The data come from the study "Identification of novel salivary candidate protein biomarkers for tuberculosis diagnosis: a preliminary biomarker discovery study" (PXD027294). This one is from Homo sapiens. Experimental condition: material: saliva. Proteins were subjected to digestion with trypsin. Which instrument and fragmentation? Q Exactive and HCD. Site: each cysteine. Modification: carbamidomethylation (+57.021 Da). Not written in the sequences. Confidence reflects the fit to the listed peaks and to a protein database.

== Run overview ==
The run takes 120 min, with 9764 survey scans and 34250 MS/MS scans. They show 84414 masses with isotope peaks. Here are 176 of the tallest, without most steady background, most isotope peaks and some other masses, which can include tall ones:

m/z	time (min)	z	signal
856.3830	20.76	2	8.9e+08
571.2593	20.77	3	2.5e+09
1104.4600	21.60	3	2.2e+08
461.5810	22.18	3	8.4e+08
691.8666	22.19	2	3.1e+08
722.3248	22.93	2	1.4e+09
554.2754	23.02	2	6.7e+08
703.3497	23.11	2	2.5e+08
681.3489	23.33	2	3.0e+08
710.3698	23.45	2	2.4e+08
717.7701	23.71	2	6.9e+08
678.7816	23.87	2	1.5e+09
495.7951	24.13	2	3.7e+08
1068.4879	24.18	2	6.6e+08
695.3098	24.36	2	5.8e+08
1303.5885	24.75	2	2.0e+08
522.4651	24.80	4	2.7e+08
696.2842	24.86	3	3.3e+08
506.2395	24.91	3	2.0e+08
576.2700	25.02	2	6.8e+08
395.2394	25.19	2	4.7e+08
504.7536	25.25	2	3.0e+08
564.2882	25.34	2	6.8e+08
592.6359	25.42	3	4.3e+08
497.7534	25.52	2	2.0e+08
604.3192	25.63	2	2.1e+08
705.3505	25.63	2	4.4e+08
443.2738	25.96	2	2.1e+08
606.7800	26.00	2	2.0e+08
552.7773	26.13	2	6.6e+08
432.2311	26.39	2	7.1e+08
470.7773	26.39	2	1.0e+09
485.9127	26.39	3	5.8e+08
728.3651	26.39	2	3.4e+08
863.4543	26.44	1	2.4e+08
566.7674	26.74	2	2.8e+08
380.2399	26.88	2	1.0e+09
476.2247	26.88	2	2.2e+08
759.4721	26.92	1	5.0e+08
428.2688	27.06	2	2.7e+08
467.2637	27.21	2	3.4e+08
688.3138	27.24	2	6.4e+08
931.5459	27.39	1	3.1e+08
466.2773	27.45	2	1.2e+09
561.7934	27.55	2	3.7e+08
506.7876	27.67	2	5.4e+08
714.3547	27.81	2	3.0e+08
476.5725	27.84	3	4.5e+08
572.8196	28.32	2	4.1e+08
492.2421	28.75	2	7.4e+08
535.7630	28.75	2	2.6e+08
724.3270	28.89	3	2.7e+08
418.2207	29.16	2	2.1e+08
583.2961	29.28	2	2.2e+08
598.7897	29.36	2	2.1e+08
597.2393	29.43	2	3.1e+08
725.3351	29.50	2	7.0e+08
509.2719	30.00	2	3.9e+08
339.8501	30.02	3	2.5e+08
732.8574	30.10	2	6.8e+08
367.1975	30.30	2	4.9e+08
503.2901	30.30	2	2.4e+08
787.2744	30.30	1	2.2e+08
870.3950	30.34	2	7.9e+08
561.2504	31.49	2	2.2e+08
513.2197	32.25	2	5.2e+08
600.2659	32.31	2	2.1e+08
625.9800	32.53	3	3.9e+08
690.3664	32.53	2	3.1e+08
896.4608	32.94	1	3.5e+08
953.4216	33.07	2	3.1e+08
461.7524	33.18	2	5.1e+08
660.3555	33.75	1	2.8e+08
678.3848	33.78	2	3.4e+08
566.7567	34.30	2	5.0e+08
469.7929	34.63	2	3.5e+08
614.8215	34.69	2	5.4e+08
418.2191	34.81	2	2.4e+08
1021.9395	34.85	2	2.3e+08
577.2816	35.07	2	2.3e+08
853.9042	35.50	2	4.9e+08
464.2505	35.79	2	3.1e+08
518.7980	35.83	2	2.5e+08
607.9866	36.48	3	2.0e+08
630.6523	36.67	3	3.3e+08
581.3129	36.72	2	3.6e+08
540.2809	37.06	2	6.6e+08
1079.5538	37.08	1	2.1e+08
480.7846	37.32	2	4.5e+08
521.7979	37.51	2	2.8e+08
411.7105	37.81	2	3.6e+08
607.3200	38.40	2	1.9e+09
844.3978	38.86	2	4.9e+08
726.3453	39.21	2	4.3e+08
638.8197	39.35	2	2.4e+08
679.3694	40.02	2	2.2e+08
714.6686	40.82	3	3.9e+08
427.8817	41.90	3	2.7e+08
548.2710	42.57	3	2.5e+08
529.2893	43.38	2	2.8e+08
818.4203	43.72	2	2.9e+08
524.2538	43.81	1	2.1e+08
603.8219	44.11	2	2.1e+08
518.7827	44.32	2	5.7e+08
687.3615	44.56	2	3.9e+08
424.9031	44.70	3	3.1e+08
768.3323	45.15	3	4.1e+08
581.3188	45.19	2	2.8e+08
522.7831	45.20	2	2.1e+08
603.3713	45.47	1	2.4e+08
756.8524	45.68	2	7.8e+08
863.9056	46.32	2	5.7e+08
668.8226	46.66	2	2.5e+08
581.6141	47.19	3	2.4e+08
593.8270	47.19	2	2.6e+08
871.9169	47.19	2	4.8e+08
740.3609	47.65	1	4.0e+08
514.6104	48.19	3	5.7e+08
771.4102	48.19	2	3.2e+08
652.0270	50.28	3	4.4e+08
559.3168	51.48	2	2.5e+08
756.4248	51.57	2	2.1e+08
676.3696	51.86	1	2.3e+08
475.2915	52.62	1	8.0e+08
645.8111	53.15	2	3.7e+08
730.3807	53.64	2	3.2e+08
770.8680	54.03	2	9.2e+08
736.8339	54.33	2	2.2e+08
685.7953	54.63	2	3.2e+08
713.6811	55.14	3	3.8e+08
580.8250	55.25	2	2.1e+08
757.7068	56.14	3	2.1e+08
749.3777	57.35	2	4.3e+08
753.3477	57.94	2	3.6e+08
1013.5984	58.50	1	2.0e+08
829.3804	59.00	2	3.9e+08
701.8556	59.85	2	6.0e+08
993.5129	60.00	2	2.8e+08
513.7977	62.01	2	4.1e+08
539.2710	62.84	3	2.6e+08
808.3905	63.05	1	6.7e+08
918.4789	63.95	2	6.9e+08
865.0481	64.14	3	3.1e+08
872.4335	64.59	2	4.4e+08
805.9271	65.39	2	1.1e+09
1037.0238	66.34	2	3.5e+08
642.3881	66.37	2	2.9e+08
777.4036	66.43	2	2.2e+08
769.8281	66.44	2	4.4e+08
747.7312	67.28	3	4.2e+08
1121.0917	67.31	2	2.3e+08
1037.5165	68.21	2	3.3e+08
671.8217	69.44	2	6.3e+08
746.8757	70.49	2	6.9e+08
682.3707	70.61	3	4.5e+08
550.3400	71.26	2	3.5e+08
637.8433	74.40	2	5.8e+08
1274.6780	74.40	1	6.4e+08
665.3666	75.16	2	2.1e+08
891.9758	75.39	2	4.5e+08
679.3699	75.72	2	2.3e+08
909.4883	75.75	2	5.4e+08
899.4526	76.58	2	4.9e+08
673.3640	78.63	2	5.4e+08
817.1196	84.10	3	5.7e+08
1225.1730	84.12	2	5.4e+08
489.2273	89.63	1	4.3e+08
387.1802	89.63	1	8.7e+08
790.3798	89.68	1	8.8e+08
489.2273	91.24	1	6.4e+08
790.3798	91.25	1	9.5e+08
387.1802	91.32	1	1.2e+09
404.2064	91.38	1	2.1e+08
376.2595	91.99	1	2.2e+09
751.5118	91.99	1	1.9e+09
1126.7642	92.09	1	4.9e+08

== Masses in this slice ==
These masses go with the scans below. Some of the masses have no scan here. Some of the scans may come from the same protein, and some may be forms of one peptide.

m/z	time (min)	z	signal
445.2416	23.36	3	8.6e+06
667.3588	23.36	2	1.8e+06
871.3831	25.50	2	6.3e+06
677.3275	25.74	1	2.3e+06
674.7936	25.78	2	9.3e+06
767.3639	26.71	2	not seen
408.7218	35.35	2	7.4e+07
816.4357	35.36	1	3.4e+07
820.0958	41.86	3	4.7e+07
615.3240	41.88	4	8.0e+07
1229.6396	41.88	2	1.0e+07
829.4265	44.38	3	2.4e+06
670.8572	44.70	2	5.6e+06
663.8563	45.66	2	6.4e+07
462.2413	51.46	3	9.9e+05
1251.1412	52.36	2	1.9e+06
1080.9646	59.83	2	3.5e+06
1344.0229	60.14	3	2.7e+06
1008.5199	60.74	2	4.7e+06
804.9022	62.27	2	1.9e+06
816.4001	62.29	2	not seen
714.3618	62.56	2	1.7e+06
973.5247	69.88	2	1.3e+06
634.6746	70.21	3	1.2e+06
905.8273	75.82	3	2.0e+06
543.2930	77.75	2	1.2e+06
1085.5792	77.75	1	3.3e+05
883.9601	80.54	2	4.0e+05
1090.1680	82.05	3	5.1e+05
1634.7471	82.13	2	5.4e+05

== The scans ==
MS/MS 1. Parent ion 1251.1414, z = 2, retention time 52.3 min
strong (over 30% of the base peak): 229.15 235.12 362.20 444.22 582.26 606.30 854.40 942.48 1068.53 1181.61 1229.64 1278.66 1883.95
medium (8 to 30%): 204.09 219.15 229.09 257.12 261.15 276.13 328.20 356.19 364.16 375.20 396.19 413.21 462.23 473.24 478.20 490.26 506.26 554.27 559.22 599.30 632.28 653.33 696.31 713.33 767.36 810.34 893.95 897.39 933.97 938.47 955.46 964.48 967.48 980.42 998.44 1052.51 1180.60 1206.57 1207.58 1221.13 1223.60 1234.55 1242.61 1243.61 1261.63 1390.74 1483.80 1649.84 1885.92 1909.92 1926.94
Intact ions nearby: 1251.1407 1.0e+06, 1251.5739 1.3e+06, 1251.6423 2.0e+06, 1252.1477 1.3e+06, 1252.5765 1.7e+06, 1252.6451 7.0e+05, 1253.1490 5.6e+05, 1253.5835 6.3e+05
Candidate peptides:
#1 VFQSLPHENK[Carbamyl]PLTLSNYQTNK	45%
From: Cystatin-B (CSTB, P04080), if the peptide is right
Interpreted peaks:
| m/z | ion |
|---|---|
| 261.15 | y2 |
| 362.20 | y3 |
| 490.26 | y4 |
| 653.33 | y5 |
| 767.36 | y6 |
| 854.40 | y7 |
| 967.48 | y8 |
| 1068.53 | y9 |
| 1181.61 | y10 |
| 1278.66 | y11 |
| 1926.94 | y16 |
| 375.20 | b3 |
| 462.23 | b4 |
| 938.47 | b8 |
| 1052.51 | b9 |
| 1223.60 | b10 |
| 473.24 | y4-NH3 |
| 1261.63 | y11-NH3 |
| 1909.92 | y16-NH3 |
| 955.46 | y16-NH3^2+ |
| 444.22 | b4-H2O |
| 1206.57 | b10-NH3 |
| 219.15 | a2 |
| 1242.61 | p-NH3^2+ |
| 364.16 | int. PHE |
| 478.20 | int. PHEN |
| 1207.58 | b10-NH3 M+1 |

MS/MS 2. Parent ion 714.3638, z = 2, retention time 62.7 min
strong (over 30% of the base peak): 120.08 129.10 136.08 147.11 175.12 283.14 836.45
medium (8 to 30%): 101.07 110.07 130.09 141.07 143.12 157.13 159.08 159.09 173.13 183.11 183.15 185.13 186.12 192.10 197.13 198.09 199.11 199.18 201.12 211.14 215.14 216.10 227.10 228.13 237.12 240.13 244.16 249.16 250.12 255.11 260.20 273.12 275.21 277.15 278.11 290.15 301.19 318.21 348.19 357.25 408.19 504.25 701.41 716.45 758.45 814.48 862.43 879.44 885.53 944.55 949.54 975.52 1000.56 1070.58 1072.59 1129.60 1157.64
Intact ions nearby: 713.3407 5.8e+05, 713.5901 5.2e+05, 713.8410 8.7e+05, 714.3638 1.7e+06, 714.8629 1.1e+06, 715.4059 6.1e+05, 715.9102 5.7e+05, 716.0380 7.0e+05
Candidate peptides: unassigned

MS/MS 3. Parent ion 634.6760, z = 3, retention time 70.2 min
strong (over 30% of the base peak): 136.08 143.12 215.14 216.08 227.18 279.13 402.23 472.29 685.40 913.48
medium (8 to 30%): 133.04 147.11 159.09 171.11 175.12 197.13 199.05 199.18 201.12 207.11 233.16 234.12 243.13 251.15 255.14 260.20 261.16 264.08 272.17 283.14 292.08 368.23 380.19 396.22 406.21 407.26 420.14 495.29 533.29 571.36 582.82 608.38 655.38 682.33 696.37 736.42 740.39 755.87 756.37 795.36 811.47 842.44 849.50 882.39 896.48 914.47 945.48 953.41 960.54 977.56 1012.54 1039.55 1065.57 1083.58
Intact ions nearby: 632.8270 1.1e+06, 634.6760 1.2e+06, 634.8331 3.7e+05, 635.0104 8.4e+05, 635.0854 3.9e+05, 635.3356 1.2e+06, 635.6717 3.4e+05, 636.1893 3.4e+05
Candidate peptides:
#1 AVSFK[Carbamyl]SQVVAGTNYFIK	35%
From: Cystatin-B (CSTB, P04080), if the peptide is right
Interpreted peaks:
| m/z | ion |
|---|---|
| 147.11 | y1 |
| 260.20 | y2 |
| 407.26 | y3 |
| 842.44 | y7 |
| 913.48 | y8 |
| 1012.54 | y9 |
| 171.11 | b2 |
| 740.39 | y13-H2O^2+ |
| 143.12 | a2 |
| 136.08 | imm. Y |

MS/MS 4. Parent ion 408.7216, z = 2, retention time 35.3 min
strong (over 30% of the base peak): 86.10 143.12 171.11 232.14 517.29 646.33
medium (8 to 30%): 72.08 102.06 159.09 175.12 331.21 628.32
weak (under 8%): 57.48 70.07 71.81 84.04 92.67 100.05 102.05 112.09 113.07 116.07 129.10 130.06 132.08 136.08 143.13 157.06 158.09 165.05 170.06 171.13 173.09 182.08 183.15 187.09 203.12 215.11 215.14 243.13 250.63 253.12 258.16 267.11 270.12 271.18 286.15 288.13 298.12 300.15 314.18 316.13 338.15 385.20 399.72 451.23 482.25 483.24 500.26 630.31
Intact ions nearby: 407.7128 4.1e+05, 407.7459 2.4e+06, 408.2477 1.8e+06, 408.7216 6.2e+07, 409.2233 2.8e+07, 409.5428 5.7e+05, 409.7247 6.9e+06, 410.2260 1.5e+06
Candidate peptides:
#1 GLEWVGR	99%
From: Immunoglobulin heavy variable 3-72 (IGHV3-72, A0A0B4J1Y9) (or a close relative)
Interpreted peaks:
| m/z | ion |
|---|---|
| 175.12 | y1 |
| 232.14 | y2 |
| 331.21 | y3 |
| 517.29 | y4 |
| 646.33 | y5 |
| 171.11 | b2 |
| 300.15 | b3 |
| 158.09 | y1-NH3 |
| 215.11 | y2-NH3 |
| 314.18 | y3-NH3 |
| 500.26 | y4-NH3 |
| 250.63 | y4-NH3^2+ |
| 628.32 | y5-H2O |
| 143.12 | a2 |
| 399.72 | p-H2O^2+ |
| 215.14 | int. LE-CO |
| 243.13 | int. LE |
| 258.16 | int. WV-CO |
| 286.15 | int. WV |
| 288.13 | int. EW-CO |
| 298.12 | int. EW-H2O |
| 316.13 | int. EW |
| 72.08 | imm. V |
| 84.04 | imm. E-H2O |
| 86.10 | imm. L/I |
| 102.06 | imm. E |
| 112.09 | imm. R-NH3 |
| 159.09 | imm. W |

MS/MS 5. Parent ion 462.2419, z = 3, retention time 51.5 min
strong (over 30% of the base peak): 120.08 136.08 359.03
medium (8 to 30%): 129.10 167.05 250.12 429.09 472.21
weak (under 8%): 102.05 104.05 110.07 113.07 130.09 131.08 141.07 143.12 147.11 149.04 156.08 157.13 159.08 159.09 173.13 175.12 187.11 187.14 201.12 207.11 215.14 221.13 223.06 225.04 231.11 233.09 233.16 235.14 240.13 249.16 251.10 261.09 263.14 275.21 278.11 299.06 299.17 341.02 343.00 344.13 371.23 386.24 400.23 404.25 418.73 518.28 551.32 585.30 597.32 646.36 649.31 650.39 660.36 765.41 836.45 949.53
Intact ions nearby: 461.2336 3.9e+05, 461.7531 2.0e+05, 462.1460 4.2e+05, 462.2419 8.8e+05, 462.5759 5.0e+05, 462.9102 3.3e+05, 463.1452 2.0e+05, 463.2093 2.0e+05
Candidate peptides:
#1 GTNYLADVFEKK	99%
From: Protein S100-A7 (S100A7, P31151)
Interpreted peaks:
| m/z | ion |
|---|---|
| 147.11 | y1 |
| 275.21 | y2 |
| 404.25 | y3 |
| 551.32 | y4 |
| 650.39 | y5 |
| 765.41 | y6 |
| 836.45 | y7 |
| 418.73 | y7^2+ |
| 949.53 | y8 |
| 159.08 | b2 |
| 129.10 | y1-H2O |
| 130.09 | y1-NH3 |
| 386.24 | y3-H2O |
| 141.07 | b2-H2O |
| 131.08 | a2 |
| 102.05 | imm. E |
| 120.08 | imm. F |
| 136.08 | imm. Y |

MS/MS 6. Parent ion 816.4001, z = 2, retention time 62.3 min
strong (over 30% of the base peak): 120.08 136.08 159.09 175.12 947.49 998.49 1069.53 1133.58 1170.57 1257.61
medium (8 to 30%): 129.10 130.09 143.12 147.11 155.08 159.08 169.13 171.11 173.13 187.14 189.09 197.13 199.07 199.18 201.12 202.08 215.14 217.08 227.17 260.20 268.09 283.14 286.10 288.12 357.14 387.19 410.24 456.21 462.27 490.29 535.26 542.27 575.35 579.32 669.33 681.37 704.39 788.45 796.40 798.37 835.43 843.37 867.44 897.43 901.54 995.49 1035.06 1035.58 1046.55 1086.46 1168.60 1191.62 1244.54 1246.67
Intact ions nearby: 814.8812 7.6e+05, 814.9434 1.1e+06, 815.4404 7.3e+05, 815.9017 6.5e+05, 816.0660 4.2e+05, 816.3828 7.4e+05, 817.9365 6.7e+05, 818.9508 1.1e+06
Candidate peptides:
#1 RSMSTAYMELSSLR	99%
From: Immunoglobulin heavy variable 1-45 (IGHV1-45, A0A0A0MS14)
Interpreted peaks:
| m/z | ion |
|---|---|
| 175.12 | y1 |
| 462.27 | y4 |
| 575.35 | y5 |
| 704.39 | y6 |
| 835.43 | y7 |
| 998.49 | y8 |
| 1069.53 | y9 |
| 535.26 | y9^2+ |
| 1170.57 | y10 |
| 1257.61 | y11 |
| 136.08 | imm. Y |

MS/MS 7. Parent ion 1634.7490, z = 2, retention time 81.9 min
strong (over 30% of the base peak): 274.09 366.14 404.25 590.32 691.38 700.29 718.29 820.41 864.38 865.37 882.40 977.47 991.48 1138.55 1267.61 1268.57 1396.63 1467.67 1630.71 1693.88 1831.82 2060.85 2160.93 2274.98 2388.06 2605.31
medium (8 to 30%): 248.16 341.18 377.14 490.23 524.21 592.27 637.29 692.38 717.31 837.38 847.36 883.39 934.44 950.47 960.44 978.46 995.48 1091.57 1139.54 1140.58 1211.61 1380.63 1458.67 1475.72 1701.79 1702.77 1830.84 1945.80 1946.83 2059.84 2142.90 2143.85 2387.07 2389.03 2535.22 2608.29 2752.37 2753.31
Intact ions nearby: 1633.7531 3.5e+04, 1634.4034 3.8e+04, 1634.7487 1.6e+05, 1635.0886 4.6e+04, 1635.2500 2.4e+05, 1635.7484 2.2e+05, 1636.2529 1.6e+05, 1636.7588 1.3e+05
Candidate peptides:
#1 SGTIFDNFLITNDEAYAEEFGNETWGVTK	99%
From: Calreticulin (CALR, P27797)
Interpreted peaks:
| m/z | ion |
|---|---|
| 248.16 | y2 |
| 404.25 | y4 |
| 590.32 | y5 |
| 691.38 | y6 |
| 820.41 | y7 |
| 934.44 | y8 |
| 991.48 | y9 |
| 1138.55 | y10 |
| 1267.61 | y11 |
| 1396.63 | y12 |
| 1467.67 | y13 |
| 1630.71 | y14 |
| 1701.79 | y15 |
| 1830.84 | y16 |
| 1945.80 | y17 |
| 2059.84 | y18 |
| 2160.93 | y19 |
| 2387.07 | y21 |
| 882.40 | b8 |
| 995.48 | b9 |
| 2142.90 | y19-H2O |
| 341.18 | b4-H2O |
| 717.31 | b7-H2O |
| 718.29 | b7-NH3 |
| 864.38 | b8-H2O |
| 865.37 | b8-NH3 |
| 977.47 | b9-H2O |
| 978.46 | b9-NH3 |
| 377.14 | int. FDN |
| 524.21 | int. FDNF |
| 2060.85 | y18 M+1 |
| 2388.06 | y21 M+1 |

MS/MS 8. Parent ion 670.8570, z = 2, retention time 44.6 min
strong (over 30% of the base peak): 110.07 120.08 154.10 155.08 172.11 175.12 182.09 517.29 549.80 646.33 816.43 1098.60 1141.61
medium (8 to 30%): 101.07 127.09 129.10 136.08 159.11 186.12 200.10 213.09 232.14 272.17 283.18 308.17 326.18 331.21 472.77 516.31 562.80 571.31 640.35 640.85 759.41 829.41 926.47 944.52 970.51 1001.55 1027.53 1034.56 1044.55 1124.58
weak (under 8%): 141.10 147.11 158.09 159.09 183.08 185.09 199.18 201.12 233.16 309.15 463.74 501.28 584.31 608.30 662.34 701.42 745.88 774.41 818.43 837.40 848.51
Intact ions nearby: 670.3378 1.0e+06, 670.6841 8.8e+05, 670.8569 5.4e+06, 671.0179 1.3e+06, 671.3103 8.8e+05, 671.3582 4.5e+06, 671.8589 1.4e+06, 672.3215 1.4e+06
Candidate peptides: no confident match

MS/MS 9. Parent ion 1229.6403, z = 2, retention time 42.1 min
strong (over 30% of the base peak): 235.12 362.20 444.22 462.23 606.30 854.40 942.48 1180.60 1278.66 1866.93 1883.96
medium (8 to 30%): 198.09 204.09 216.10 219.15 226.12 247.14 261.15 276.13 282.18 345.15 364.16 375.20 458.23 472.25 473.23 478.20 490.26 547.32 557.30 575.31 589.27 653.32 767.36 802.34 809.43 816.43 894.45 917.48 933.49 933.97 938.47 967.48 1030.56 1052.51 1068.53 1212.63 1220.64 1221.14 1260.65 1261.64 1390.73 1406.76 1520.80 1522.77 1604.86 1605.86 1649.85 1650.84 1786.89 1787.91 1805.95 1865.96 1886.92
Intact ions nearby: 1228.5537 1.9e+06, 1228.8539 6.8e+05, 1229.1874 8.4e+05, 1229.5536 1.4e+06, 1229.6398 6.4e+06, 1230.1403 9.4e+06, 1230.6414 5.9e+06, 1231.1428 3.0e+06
Candidate peptides:
#1 VFQSLPHENKPLTLSNYQTNK	99%
From: Cystatin-B (CSTB, P04080)
Interpreted peaks:
| m/z | ion |
|---|---|
| 261.15 | y2 |
| 362.20 | y3 |
| 490.26 | y4 |
| 653.32 | y5 |
| 767.36 | y6 |
| 854.40 | y7 |
| 967.48 | y8 |
| 1068.53 | y9 |
| 1278.66 | y11 |
| 1406.76 | y12 |
| 1520.80 | y13 |
| 1649.85 | y14 |
| 1786.89 | y15 |
| 1883.96 | y16 |
| 942.48 | y16^2+ |
| 247.14 | b2 |
| 375.20 | b3 |
| 462.23 | b4 |
| 575.31 | b5 |
| 809.43 | b7 |
| 938.47 | b8 |
| 1052.51 | b9 |
| 1180.60 | b10 |
| 1390.73 | b12 |
| 1604.86 | b14 |
| 1805.95 | b16 |
| 472.25 | y4-H2O |
| 473.23 | y4-NH3 |
| 1261.64 | y11-NH3 |
| 1865.96 | y16-H2O |
| 1866.93 | y16-NH3 |
| 933.97 | y16-NH3^2+ |
| 444.22 | b4-H2O |
| 557.30 | b5-H2O |
| 219.15 | a2 |
| 547.32 | a5 |
| 198.09 | int. QS-H2O |
| 216.10 | int. QS |
| 235.12 | int. PH |
| 276.13 | int. FQ |
| 364.16 | int. PHE |
| 478.20 | int. PHEN |
| 606.30 | int. PHENK |
| 1605.86 | b14 M+1 |

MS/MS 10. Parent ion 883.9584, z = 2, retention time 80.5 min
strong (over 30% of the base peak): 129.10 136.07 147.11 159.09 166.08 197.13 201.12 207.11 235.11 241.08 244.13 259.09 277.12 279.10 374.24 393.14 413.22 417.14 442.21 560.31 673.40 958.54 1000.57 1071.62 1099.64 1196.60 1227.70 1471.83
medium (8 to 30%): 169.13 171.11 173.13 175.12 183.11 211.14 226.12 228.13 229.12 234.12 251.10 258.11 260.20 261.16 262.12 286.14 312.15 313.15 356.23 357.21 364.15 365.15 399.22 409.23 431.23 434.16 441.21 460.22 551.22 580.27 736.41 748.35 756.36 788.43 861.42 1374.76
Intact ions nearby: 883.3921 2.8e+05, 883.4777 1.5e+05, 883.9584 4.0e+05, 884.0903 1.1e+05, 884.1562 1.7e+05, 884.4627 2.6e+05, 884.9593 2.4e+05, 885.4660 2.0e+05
Candidate peptides:
#1 YDNFGVLGLDLWQVK	99%
From: Calreticulin (CALR, P27797)
Interpreted peaks:
| m/z | ion |
|---|---|
| 147.11 | y1 |
| 374.24 | y3 |
| 560.31 | y4 |
| 673.40 | y5 |
| 788.43 | y6 |
| 958.54 | y8 |
| 1071.62 | y9 |
| 1227.70 | y11 |
| 1374.76 | y12 |
| 279.10 | b2 |
| 393.14 | b3 |
| 129.10 | y1-H2O |
| 356.23 | y3-H2O |
| 357.21 | y3-NH3 |
| 251.10 | a2 |
| 365.15 | a3 |
| 286.14 | int. GLD |
| 399.22 | int. LGLD |
| 434.16 | int. DNFG |
| 136.07 | imm. Y |
| 159.09 | imm. W |

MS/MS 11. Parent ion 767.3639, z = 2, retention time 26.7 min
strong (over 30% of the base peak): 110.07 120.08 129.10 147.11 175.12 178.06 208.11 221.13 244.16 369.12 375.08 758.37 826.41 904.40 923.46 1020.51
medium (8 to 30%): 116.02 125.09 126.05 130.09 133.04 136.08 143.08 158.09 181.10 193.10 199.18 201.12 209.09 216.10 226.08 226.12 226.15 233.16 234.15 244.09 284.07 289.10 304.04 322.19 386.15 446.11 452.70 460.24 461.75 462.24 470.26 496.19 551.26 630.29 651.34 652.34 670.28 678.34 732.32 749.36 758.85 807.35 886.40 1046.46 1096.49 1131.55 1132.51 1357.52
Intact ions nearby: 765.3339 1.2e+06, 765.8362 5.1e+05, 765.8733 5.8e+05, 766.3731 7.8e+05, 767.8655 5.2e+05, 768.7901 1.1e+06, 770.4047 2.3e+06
Candidate peptides:
#1 QPCQPPPVCPT[Formyl]PK	90%
From: Small proline-rich protein 2A (SPRR2A, P35326) (or a close relative)
Interpreted peaks:
| m/z | ion |
|---|---|
| 147.11 | y1 |
| 244.16 | y2 |
| 470.26 | y4 |
| 630.29 | y5 |
| 826.41 | y7 |
| 923.46 | y8 |
| 462.24 | y8^2+ |
| 1020.51 | y9 |
| 226.12 | b2 |
| 386.15 | b3 |
| 129.10 | y1-H2O |
| 130.09 | y1-NH3 |
| 226.15 | y2-H2O |
| 1131.55 | y10-NH3 |
| 208.11 | b2-H2O |
| 209.09 | b2-NH3 |
| 369.12 | b3-NH3 |
| 496.19 | b4-H2O |
| 1046.46 | b9-H2O |
| 758.85 | p-NH3^2+ |
| 551.26 | int. PPPVC |
| 133.04 | imm. C(cam) |

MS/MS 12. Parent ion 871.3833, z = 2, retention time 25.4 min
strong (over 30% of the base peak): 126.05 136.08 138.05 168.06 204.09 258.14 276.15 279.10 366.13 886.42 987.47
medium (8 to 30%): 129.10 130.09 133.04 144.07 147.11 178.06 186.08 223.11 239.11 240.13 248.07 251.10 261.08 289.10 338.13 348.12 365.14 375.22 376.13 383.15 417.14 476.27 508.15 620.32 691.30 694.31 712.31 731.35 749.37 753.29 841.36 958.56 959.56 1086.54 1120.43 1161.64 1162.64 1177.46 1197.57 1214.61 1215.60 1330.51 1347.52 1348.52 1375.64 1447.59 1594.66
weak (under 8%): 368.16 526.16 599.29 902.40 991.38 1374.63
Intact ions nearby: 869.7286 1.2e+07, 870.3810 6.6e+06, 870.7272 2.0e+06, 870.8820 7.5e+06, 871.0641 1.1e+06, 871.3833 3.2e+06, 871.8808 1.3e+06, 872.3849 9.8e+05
Candidate peptides:
#1 SYSCQVMHEGSTVEK	99%
From: Immunoglobulin lambda-like polypeptide 1 (IGLL1, P15814)
Interpreted peaks:
| m/z | ion |
|---|---|
| 147.11 | y1 |
| 276.15 | y2 |
| 375.22 | y3 |
| 476.27 | y4 |
| 620.32 | y6 |
| 749.37 | y7 |
| 886.42 | y8 |
| 251.10 | b2 |
| 338.13 | b3 |
| 129.10 | y1-H2O |
| 130.09 | y1-NH3 |
| 258.14 | y2-H2O |
| 694.31 | y12-NH3^2+ |
| 223.11 | a2 |
| 376.13 | int. SCQ |
| 133.04 | imm. C(cam) |
| 136.08 | imm. Y |

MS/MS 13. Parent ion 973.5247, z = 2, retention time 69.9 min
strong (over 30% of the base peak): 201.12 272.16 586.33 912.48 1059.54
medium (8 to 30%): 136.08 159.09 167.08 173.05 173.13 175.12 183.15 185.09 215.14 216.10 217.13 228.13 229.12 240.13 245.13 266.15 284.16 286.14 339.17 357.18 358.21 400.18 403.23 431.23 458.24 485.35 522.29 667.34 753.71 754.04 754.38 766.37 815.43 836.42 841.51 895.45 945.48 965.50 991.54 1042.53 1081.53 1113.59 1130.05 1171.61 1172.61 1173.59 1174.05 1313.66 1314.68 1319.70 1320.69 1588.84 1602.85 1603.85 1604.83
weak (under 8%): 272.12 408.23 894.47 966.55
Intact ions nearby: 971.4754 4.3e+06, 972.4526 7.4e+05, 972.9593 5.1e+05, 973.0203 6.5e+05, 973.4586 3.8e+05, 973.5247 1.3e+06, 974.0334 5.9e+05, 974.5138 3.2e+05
Candidate peptides: none found

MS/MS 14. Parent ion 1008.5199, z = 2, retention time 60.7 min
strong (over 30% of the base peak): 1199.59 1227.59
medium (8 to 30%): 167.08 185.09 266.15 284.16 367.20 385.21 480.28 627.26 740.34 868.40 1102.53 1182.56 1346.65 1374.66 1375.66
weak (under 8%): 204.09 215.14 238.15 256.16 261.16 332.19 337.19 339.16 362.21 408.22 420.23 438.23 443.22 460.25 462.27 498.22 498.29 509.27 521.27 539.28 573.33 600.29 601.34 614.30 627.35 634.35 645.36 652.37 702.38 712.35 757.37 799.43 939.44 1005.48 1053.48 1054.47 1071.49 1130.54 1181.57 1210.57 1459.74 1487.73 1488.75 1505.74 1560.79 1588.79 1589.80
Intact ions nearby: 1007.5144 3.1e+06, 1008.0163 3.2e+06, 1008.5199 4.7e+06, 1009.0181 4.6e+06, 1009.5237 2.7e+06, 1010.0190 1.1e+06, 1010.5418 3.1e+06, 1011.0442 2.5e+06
Candidate peptides:
#1 ATPSVTLFPPSSEELQANK	99%
From: Immunoglobulin lambda-like polypeptide 1 (IGLL1, P15814)
Interpreted peaks:
| m/z | ion |
|---|---|
| 261.16 | y2 |
| 332.19 | y3 |
| 460.25 | y4 |
| 573.33 | y5 |
| 702.38 | y6 |
| 1005.48 | y9 |
| 1102.53 | y10 |
| 1199.59 | y11 |
| 1346.65 | y12 |
| 1459.74 | y13 |
| 1560.79 | y14 |
| 443.22 | y4-NH3 |
| 1181.57 | y11-H2O |
| 1182.56 | y11-NH3 |
| 339.16 | b4-H2O |
| 438.23 | b5-H2O |
| 539.28 | b6-H2O |
| 652.37 | b7-H2O |
| 799.43 | b8-H2O |
| 266.15 | int. PSV-H2O |
| 284.16 | int. PSV |
| 362.21 | int. TLF |
| 385.21 | int. TPSV |
| 498.22 | int. PPSSE |
| 498.29 | int. PSVTL |
| 627.26 | int. PPSSEE |
| 645.36 | int. PSVTLF |

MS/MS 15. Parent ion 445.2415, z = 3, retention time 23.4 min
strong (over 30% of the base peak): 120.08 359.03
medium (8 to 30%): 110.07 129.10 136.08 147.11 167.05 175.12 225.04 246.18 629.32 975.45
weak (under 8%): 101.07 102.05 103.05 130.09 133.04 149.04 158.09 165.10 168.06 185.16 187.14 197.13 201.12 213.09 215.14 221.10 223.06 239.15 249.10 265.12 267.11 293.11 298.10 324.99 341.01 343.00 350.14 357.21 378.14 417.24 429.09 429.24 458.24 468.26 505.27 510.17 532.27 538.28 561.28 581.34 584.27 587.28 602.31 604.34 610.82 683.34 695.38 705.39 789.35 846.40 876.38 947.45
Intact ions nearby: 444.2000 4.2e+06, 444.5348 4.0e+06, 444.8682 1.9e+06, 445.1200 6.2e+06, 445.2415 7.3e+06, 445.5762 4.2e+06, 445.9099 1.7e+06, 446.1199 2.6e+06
Candidate peptides:
#1 IVRPDNTYEVK	99%
From: Calreticulin (CALR, P27797)
Interpreted peaks:
| m/z | ion |
|---|---|
| 147.11 | y1 |
| 246.18 | y2 |
| 538.28 | y4 |
| 561.28 | y9^2+ |
| 610.82 | y10^2+ |
| 581.34 | b5 |
| 695.38 | b6 |
| 129.10 | y1-H2O |
| 130.09 | y1-NH3 |
| 357.21 | y3-H2O |
| 947.45 | y8-H2O |
| 602.31 | y10-NH3^2+ |
| 185.16 | a2 |
| 102.05 | imm. E |
| 136.08 | imm. Y |

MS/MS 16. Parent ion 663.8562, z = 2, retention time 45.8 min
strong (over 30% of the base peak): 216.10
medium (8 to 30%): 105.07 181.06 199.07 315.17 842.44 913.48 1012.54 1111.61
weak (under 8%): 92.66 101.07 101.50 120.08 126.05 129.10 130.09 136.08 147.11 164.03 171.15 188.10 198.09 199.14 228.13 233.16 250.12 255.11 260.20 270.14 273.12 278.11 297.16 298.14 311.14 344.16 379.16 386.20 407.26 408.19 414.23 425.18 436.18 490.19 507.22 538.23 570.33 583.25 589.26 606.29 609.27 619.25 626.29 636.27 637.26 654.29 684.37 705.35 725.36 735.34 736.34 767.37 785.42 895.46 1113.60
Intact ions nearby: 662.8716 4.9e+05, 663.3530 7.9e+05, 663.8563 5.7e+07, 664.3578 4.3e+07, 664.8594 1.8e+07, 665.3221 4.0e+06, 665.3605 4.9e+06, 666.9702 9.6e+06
Candidate peptides:
#1 SQVVAGTNYFIK	99%
From: Cystatin-B (CSTB, P04080)
Interpreted peaks:
| m/z | ion |
|---|---|
| 147.11 | y1 |
| 260.20 | y2 |
| 407.26 | y3 |
| 570.33 | y4 |
| 684.37 | y5 |
| 785.42 | y6 |
| 842.44 | y7 |
| 913.48 | y8 |
| 1012.54 | y9 |
| 1111.61 | y10 |
| 216.10 | b2 |
| 315.17 | b3 |
| 414.23 | b4 |
| 129.10 | y1-H2O |
| 130.09 | y1-NH3 |
| 895.46 | y8-H2O |
| 198.09 | b2-H2O |
| 199.07 | b2-NH3 |
| 297.16 | b3-H2O |
| 298.14 | b3-NH3 |
| 188.10 | a2 |
| 171.15 | int. VV-CO |
| 199.14 | int. VV |
| 228.13 | int. QV |
| 250.12 | int. NY-CO |
| 255.11 | int. GTN-H2O |
| 273.12 | int. GTN |
| 278.11 | int. NY |
| 311.14 | int. YF |
| 344.16 | int. AGTN |
| 379.16 | int. TNY |
| 425.18 | int. NYF |
| 436.18 | int. GTNY |
| 101.07 | imm. Q |
| 120.08 | imm. F |
| 136.08 | imm. Y |

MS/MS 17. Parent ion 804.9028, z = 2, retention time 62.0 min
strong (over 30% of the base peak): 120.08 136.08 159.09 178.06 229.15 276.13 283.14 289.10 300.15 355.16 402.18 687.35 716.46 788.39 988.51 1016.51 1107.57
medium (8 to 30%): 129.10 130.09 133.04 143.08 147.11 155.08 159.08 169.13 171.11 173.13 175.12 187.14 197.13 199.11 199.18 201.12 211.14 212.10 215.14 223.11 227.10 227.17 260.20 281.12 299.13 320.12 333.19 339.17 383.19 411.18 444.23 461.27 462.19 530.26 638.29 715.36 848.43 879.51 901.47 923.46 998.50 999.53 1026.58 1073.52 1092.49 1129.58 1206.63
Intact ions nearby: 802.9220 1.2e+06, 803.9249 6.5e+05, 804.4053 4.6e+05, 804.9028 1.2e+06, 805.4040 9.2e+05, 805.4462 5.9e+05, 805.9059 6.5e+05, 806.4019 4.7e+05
Candidate peptides:
#1 AASSYLSLTPEQWR	80%
From: Immunoglobulin lambda-like polypeptide 1 (IGLL1, P15814), if the peptide is right
Interpreted peaks:
| m/z | ion |
|---|---|
| 175.12 | y1 |
| 715.36 | y5 |
| 1016.51 | y8 |
| 143.08 | b2 |
| 998.50 | y8-H2O |
| 212.10 | b3-H2O |
| 299.13 | b4-H2O |
| 462.19 | b5-H2O |
| 136.08 | imm. Y |
| 159.09 | imm. W |

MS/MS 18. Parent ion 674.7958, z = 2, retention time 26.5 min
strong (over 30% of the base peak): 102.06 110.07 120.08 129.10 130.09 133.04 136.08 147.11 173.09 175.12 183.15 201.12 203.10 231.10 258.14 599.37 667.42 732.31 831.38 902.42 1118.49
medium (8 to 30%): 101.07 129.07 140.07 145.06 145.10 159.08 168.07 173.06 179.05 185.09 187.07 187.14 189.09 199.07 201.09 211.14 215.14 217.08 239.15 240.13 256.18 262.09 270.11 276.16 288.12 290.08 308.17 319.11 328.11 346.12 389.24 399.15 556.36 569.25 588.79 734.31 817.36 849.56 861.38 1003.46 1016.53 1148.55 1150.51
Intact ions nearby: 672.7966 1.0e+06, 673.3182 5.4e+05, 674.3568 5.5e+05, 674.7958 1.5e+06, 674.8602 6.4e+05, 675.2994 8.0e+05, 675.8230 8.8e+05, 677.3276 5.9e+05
Candidate peptides:
#1 TEDTAVYYCAR	99%
From: Immunoglobulin heavy variable 3-72 (IGHV3-72, A0A0B4J1Y9)
Interpreted peaks:
| m/z | ion |
|---|---|
| 175.12 | y1 |
| 569.25 | y4 |
| 732.31 | y5 |
| 831.38 | y6 |
| 902.42 | y7 |
| 1003.46 | y8 |
| 1118.49 | y9 |
| 231.10 | b2 |
| 346.12 | b3 |
| 328.11 | b3-H2O |
| 203.10 | a2 |
| 270.11 | int. DTA-H2O |
| 288.12 | int. DTA |
| 102.06 | imm. E |
| 133.04 | imm. C(cam) |
| 136.08 | imm. Y |

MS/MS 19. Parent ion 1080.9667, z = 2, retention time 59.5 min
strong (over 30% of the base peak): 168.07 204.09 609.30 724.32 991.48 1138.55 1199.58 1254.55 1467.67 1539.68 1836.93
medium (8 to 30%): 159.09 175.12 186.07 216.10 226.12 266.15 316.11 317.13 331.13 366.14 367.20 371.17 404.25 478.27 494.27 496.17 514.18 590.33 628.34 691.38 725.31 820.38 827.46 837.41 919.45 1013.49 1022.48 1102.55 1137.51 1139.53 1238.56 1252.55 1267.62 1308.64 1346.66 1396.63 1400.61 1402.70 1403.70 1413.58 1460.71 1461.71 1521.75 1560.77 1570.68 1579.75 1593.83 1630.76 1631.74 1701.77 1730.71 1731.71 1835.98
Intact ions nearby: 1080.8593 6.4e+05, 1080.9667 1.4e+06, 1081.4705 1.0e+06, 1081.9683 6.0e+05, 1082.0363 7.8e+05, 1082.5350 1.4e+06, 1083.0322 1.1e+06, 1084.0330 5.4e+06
Against scan 7, this peptide measures about 1107.56 Da lighter. The peaks in common include that scan's y4, y5, y6, y9, y10, y12, y13 and y15.
Candidate peptides:
#1 TNDEAYAEEFGNETWGVTK	99%
From: Calreticulin (CALR, P27797)
Interpreted peaks:
| m/z | ion |
|---|---|
| 404.25 | y4 |
| 590.33 | y5 |
| 691.38 | y6 |
| 991.48 | y9 |
| 1138.55 | y10 |
| 1396.63 | y12 |
| 1467.67 | y13 |
| 1701.77 | y15 |
| 216.10 | b2 |
| 331.13 | b3 |
| 514.18 | b5-NH3 |
| 159.09 | imm. W |

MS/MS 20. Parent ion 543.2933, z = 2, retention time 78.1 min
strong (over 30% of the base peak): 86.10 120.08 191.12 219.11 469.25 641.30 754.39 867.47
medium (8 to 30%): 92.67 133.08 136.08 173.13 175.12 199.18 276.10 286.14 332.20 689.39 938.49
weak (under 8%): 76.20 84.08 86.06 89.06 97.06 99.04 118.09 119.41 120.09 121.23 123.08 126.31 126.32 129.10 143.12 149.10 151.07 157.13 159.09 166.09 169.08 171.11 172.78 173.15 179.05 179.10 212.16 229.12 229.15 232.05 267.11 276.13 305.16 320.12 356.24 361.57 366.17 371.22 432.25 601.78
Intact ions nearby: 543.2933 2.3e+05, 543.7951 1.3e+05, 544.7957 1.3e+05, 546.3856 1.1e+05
Candidate peptides:
#1 FALLGDFFR	99%
From: Cathelicidin antimicrobial peptide (CAMP, P49913)
Interpreted peaks:
| m/z | ion |
|---|---|
| 175.12 | y1 |
| 469.25 | y3 |
| 641.30 | y5 |
| 754.39 | y6 |
| 867.47 | y7 |
| 219.11 | b2 |
| 332.20 | b3 |
| 305.16 | y2-NH3 |
| 191.12 | a2 |
| 143.12 | int. LG-CO |
| 171.11 | int. LG |
| 286.14 | int. LGD |
| 320.12 | int. GDF |
| 86.10 | imm. L/I |
| 120.08 | imm. F |

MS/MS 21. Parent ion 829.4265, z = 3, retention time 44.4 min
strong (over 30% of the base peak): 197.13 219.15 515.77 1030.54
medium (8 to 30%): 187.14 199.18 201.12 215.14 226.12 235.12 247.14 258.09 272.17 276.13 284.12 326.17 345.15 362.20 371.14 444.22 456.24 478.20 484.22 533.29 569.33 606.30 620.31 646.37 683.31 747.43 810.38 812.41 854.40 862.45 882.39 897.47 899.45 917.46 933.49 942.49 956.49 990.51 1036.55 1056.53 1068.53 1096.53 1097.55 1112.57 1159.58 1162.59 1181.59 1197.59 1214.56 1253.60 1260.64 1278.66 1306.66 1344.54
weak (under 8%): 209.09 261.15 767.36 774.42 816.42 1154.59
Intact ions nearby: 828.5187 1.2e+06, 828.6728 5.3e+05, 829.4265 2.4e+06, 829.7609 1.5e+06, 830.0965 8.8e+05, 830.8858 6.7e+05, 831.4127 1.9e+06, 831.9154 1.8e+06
Candidate peptides:
#1 VFQSLPHENKPLT[Formyl]LSNYQTNK	35%
#2 VFQS[Formyl]LPHENKPLTLSNYQTNK	20%
#3 VFQSLPHENK[Formyl]PLTLSNYQTNK	15%
#4 VFQSLPHENKPLTLS[Formyl]NYQTNK	15%
From: Cystatin-B (CSTB, P04080)
Interpreted peaks for the first candidate:
| m/z | ion |
|---|---|
| 261.15 | y2 |
| 362.20 | y3 |
| 767.36 | y6 |
| 854.40 | y7 |
| 1096.53 | y9 |
| 1306.66 | y11 |
| 956.49 | y16^2+ |
| 1056.53 | y18^2+ |
| 247.14 | b2 |
| 444.22 | b4-H2O |
| 1162.59 | b10-H2O |
| 1260.64 | b11-NH3 |
| 219.15 | a2 |
| 606.30 | int. PHENK |

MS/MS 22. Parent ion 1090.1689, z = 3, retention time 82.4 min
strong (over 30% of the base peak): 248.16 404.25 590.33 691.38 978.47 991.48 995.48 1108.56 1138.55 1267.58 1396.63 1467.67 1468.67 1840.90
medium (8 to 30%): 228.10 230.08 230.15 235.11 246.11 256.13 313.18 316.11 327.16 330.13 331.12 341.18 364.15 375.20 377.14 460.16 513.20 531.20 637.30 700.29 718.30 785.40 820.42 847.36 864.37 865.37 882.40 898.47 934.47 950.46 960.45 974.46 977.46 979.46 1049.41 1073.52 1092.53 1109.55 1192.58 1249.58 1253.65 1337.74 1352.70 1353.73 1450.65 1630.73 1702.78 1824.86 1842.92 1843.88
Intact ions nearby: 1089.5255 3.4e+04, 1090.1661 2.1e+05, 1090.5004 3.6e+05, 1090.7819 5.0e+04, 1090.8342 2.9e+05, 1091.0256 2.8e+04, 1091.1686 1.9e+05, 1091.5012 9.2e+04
Same neutral mass as scan 7, in a different charge state and at about the same time. Shared peaks include scan 7's y7, y8, y9, y10, y11, y12, y13 and y14.
Candidate peptides:
#1 SGTIFDNFLITNDEAYAEEFGNETWGVTK	99%
From: Calreticulin (CALR, P27797)
Interpreted peaks:
| m/z | ion |
|---|---|
| 248.16 | y2 |
| 404.25 | y4 |
| 590.33 | y5 |
| 691.38 | y6 |
| 820.42 | y7 |
| 934.47 | y8 |
| 991.48 | y9 |
| 1138.55 | y10 |
| 1267.58 | y11 |
| 1396.63 | y12 |
| 1467.67 | y13 |
| 1630.73 | y14 |
| 246.11 | b3 |
| 882.40 | b8 |
| 995.48 | b9 |
| 1108.56 | b10 |
| 230.15 | y2-H2O |
| 974.46 | y9-NH3 |
| 1249.58 | y11-H2O |
| 1450.65 | y13-NH3 |
| 228.10 | b3-H2O |
| 341.18 | b4-H2O |
| 718.30 | b7-NH3 |
| 864.37 | b8-H2O |
| 865.37 | b8-NH3 |
| 977.46 | b9-H2O |
| 1192.58 | b11-NH3 |
| 230.08 | int. DN |
| 235.11 | int. AY |
| 316.11 | int. DEA |
| 330.13 | int. AEE |
| 331.12 | int. TND |
| 364.15 | int. EAY |
| 375.20 | int. NFL |
| 377.14 | int. FDN |
| 1468.67 | y13 M+1 |

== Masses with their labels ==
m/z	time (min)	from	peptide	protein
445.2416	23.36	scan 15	IVRPDNTYEVK	CALR
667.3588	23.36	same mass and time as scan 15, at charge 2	IVRPDNTYEVK	CALR
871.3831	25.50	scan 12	SYSCQVMHEGSTVEK	IGLL1
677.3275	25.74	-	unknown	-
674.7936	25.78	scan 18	TEDTAVYYCAR	IGHV3-72
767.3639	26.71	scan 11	QPCQPPPVCPT[Formyl]PK	SPRR2A (or a close relative)
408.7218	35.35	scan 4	GLEWVGR	IGHV3-72 (or a close relative)
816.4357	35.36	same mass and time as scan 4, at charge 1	GLEWVGR	IGHV3-72 (or a close relative)
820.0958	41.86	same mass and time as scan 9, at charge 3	VFQSLPHENKPLTLSNYQTNK	CSTB
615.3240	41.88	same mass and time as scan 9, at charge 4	VFQSLPHENKPLTLSNYQTNK	CSTB
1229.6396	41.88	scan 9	VFQSLPHENKPLTLSNYQTNK	CSTB
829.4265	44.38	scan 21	VFQSLPHENKPLT[Formyl]LSNYQTNK (site uncertain)	CSTB
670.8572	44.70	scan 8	unknown	-
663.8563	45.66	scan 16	SQVVAGTNYFIK	CSTB
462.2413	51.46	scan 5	GTNYLADVFEKK	S100A7
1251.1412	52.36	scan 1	VFQSLPHENK[Carbamyl]PLTLSNYQTNK (only a guess)	CSTB, if the peptide is right
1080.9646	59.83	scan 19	TNDEAYAEEFGNETWGVTK	CALR
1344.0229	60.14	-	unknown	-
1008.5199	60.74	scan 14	ATPSVTLFPPSSEELQANK	IGLL1
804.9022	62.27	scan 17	AASSYLSLTPEQWR (uncertain)	IGLL1, if the peptide is right
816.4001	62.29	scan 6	RSMSTAYMELSSLR	IGHV1-45
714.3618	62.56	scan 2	unknown	-
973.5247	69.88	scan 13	unknown	-
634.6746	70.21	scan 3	AVSFK[Carbamyl]SQVVAGTNYFIK (only a guess)	CSTB, if the peptide is right
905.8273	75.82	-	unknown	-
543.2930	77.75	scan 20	FALLGDFFR	CAMP
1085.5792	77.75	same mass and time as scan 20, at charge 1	FALLGDFFR	CAMP
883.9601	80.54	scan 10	YDNFGVLGLDLWQVK	CALR
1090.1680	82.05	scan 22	SGTIFDNFLITNDEAYAEEFGNETWGVTK	CALR
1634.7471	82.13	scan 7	SGTIFDNFLITNDEAYAEEFGNETWGVTK	CALR

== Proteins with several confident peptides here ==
- Scans 4 and 18: 2 peptides of Immunoglobulin heavy variable 3-72 (IGHV3-72, A0A0B4J1Y9). These scans cover residues 63-69 and 109-119 of its 119 residues. 1 of the peptides could also come from a close relative.
- Scans 7, 10, 15, 19 and 22: 4 peptides of Calreticulin (CALR, P27797). These scans cover residues 175-185 and 308-351 of its 417 residues.
- Scans 9, 16 and 21: 2 peptides of Cystatin-B (CSTB, P04080). These scans cover residues 45-56 and 69-89 of its 98 residues. Scans 1 and 3 may belong here too.
- Scans 12 and 14: 2 peptides of Immunoglobulin lambda-like polypeptide 1 (IGLL1, P15814). These scans cover residues 112-130 and 191-205 of its 213 residues. Scan 17 may belong here too.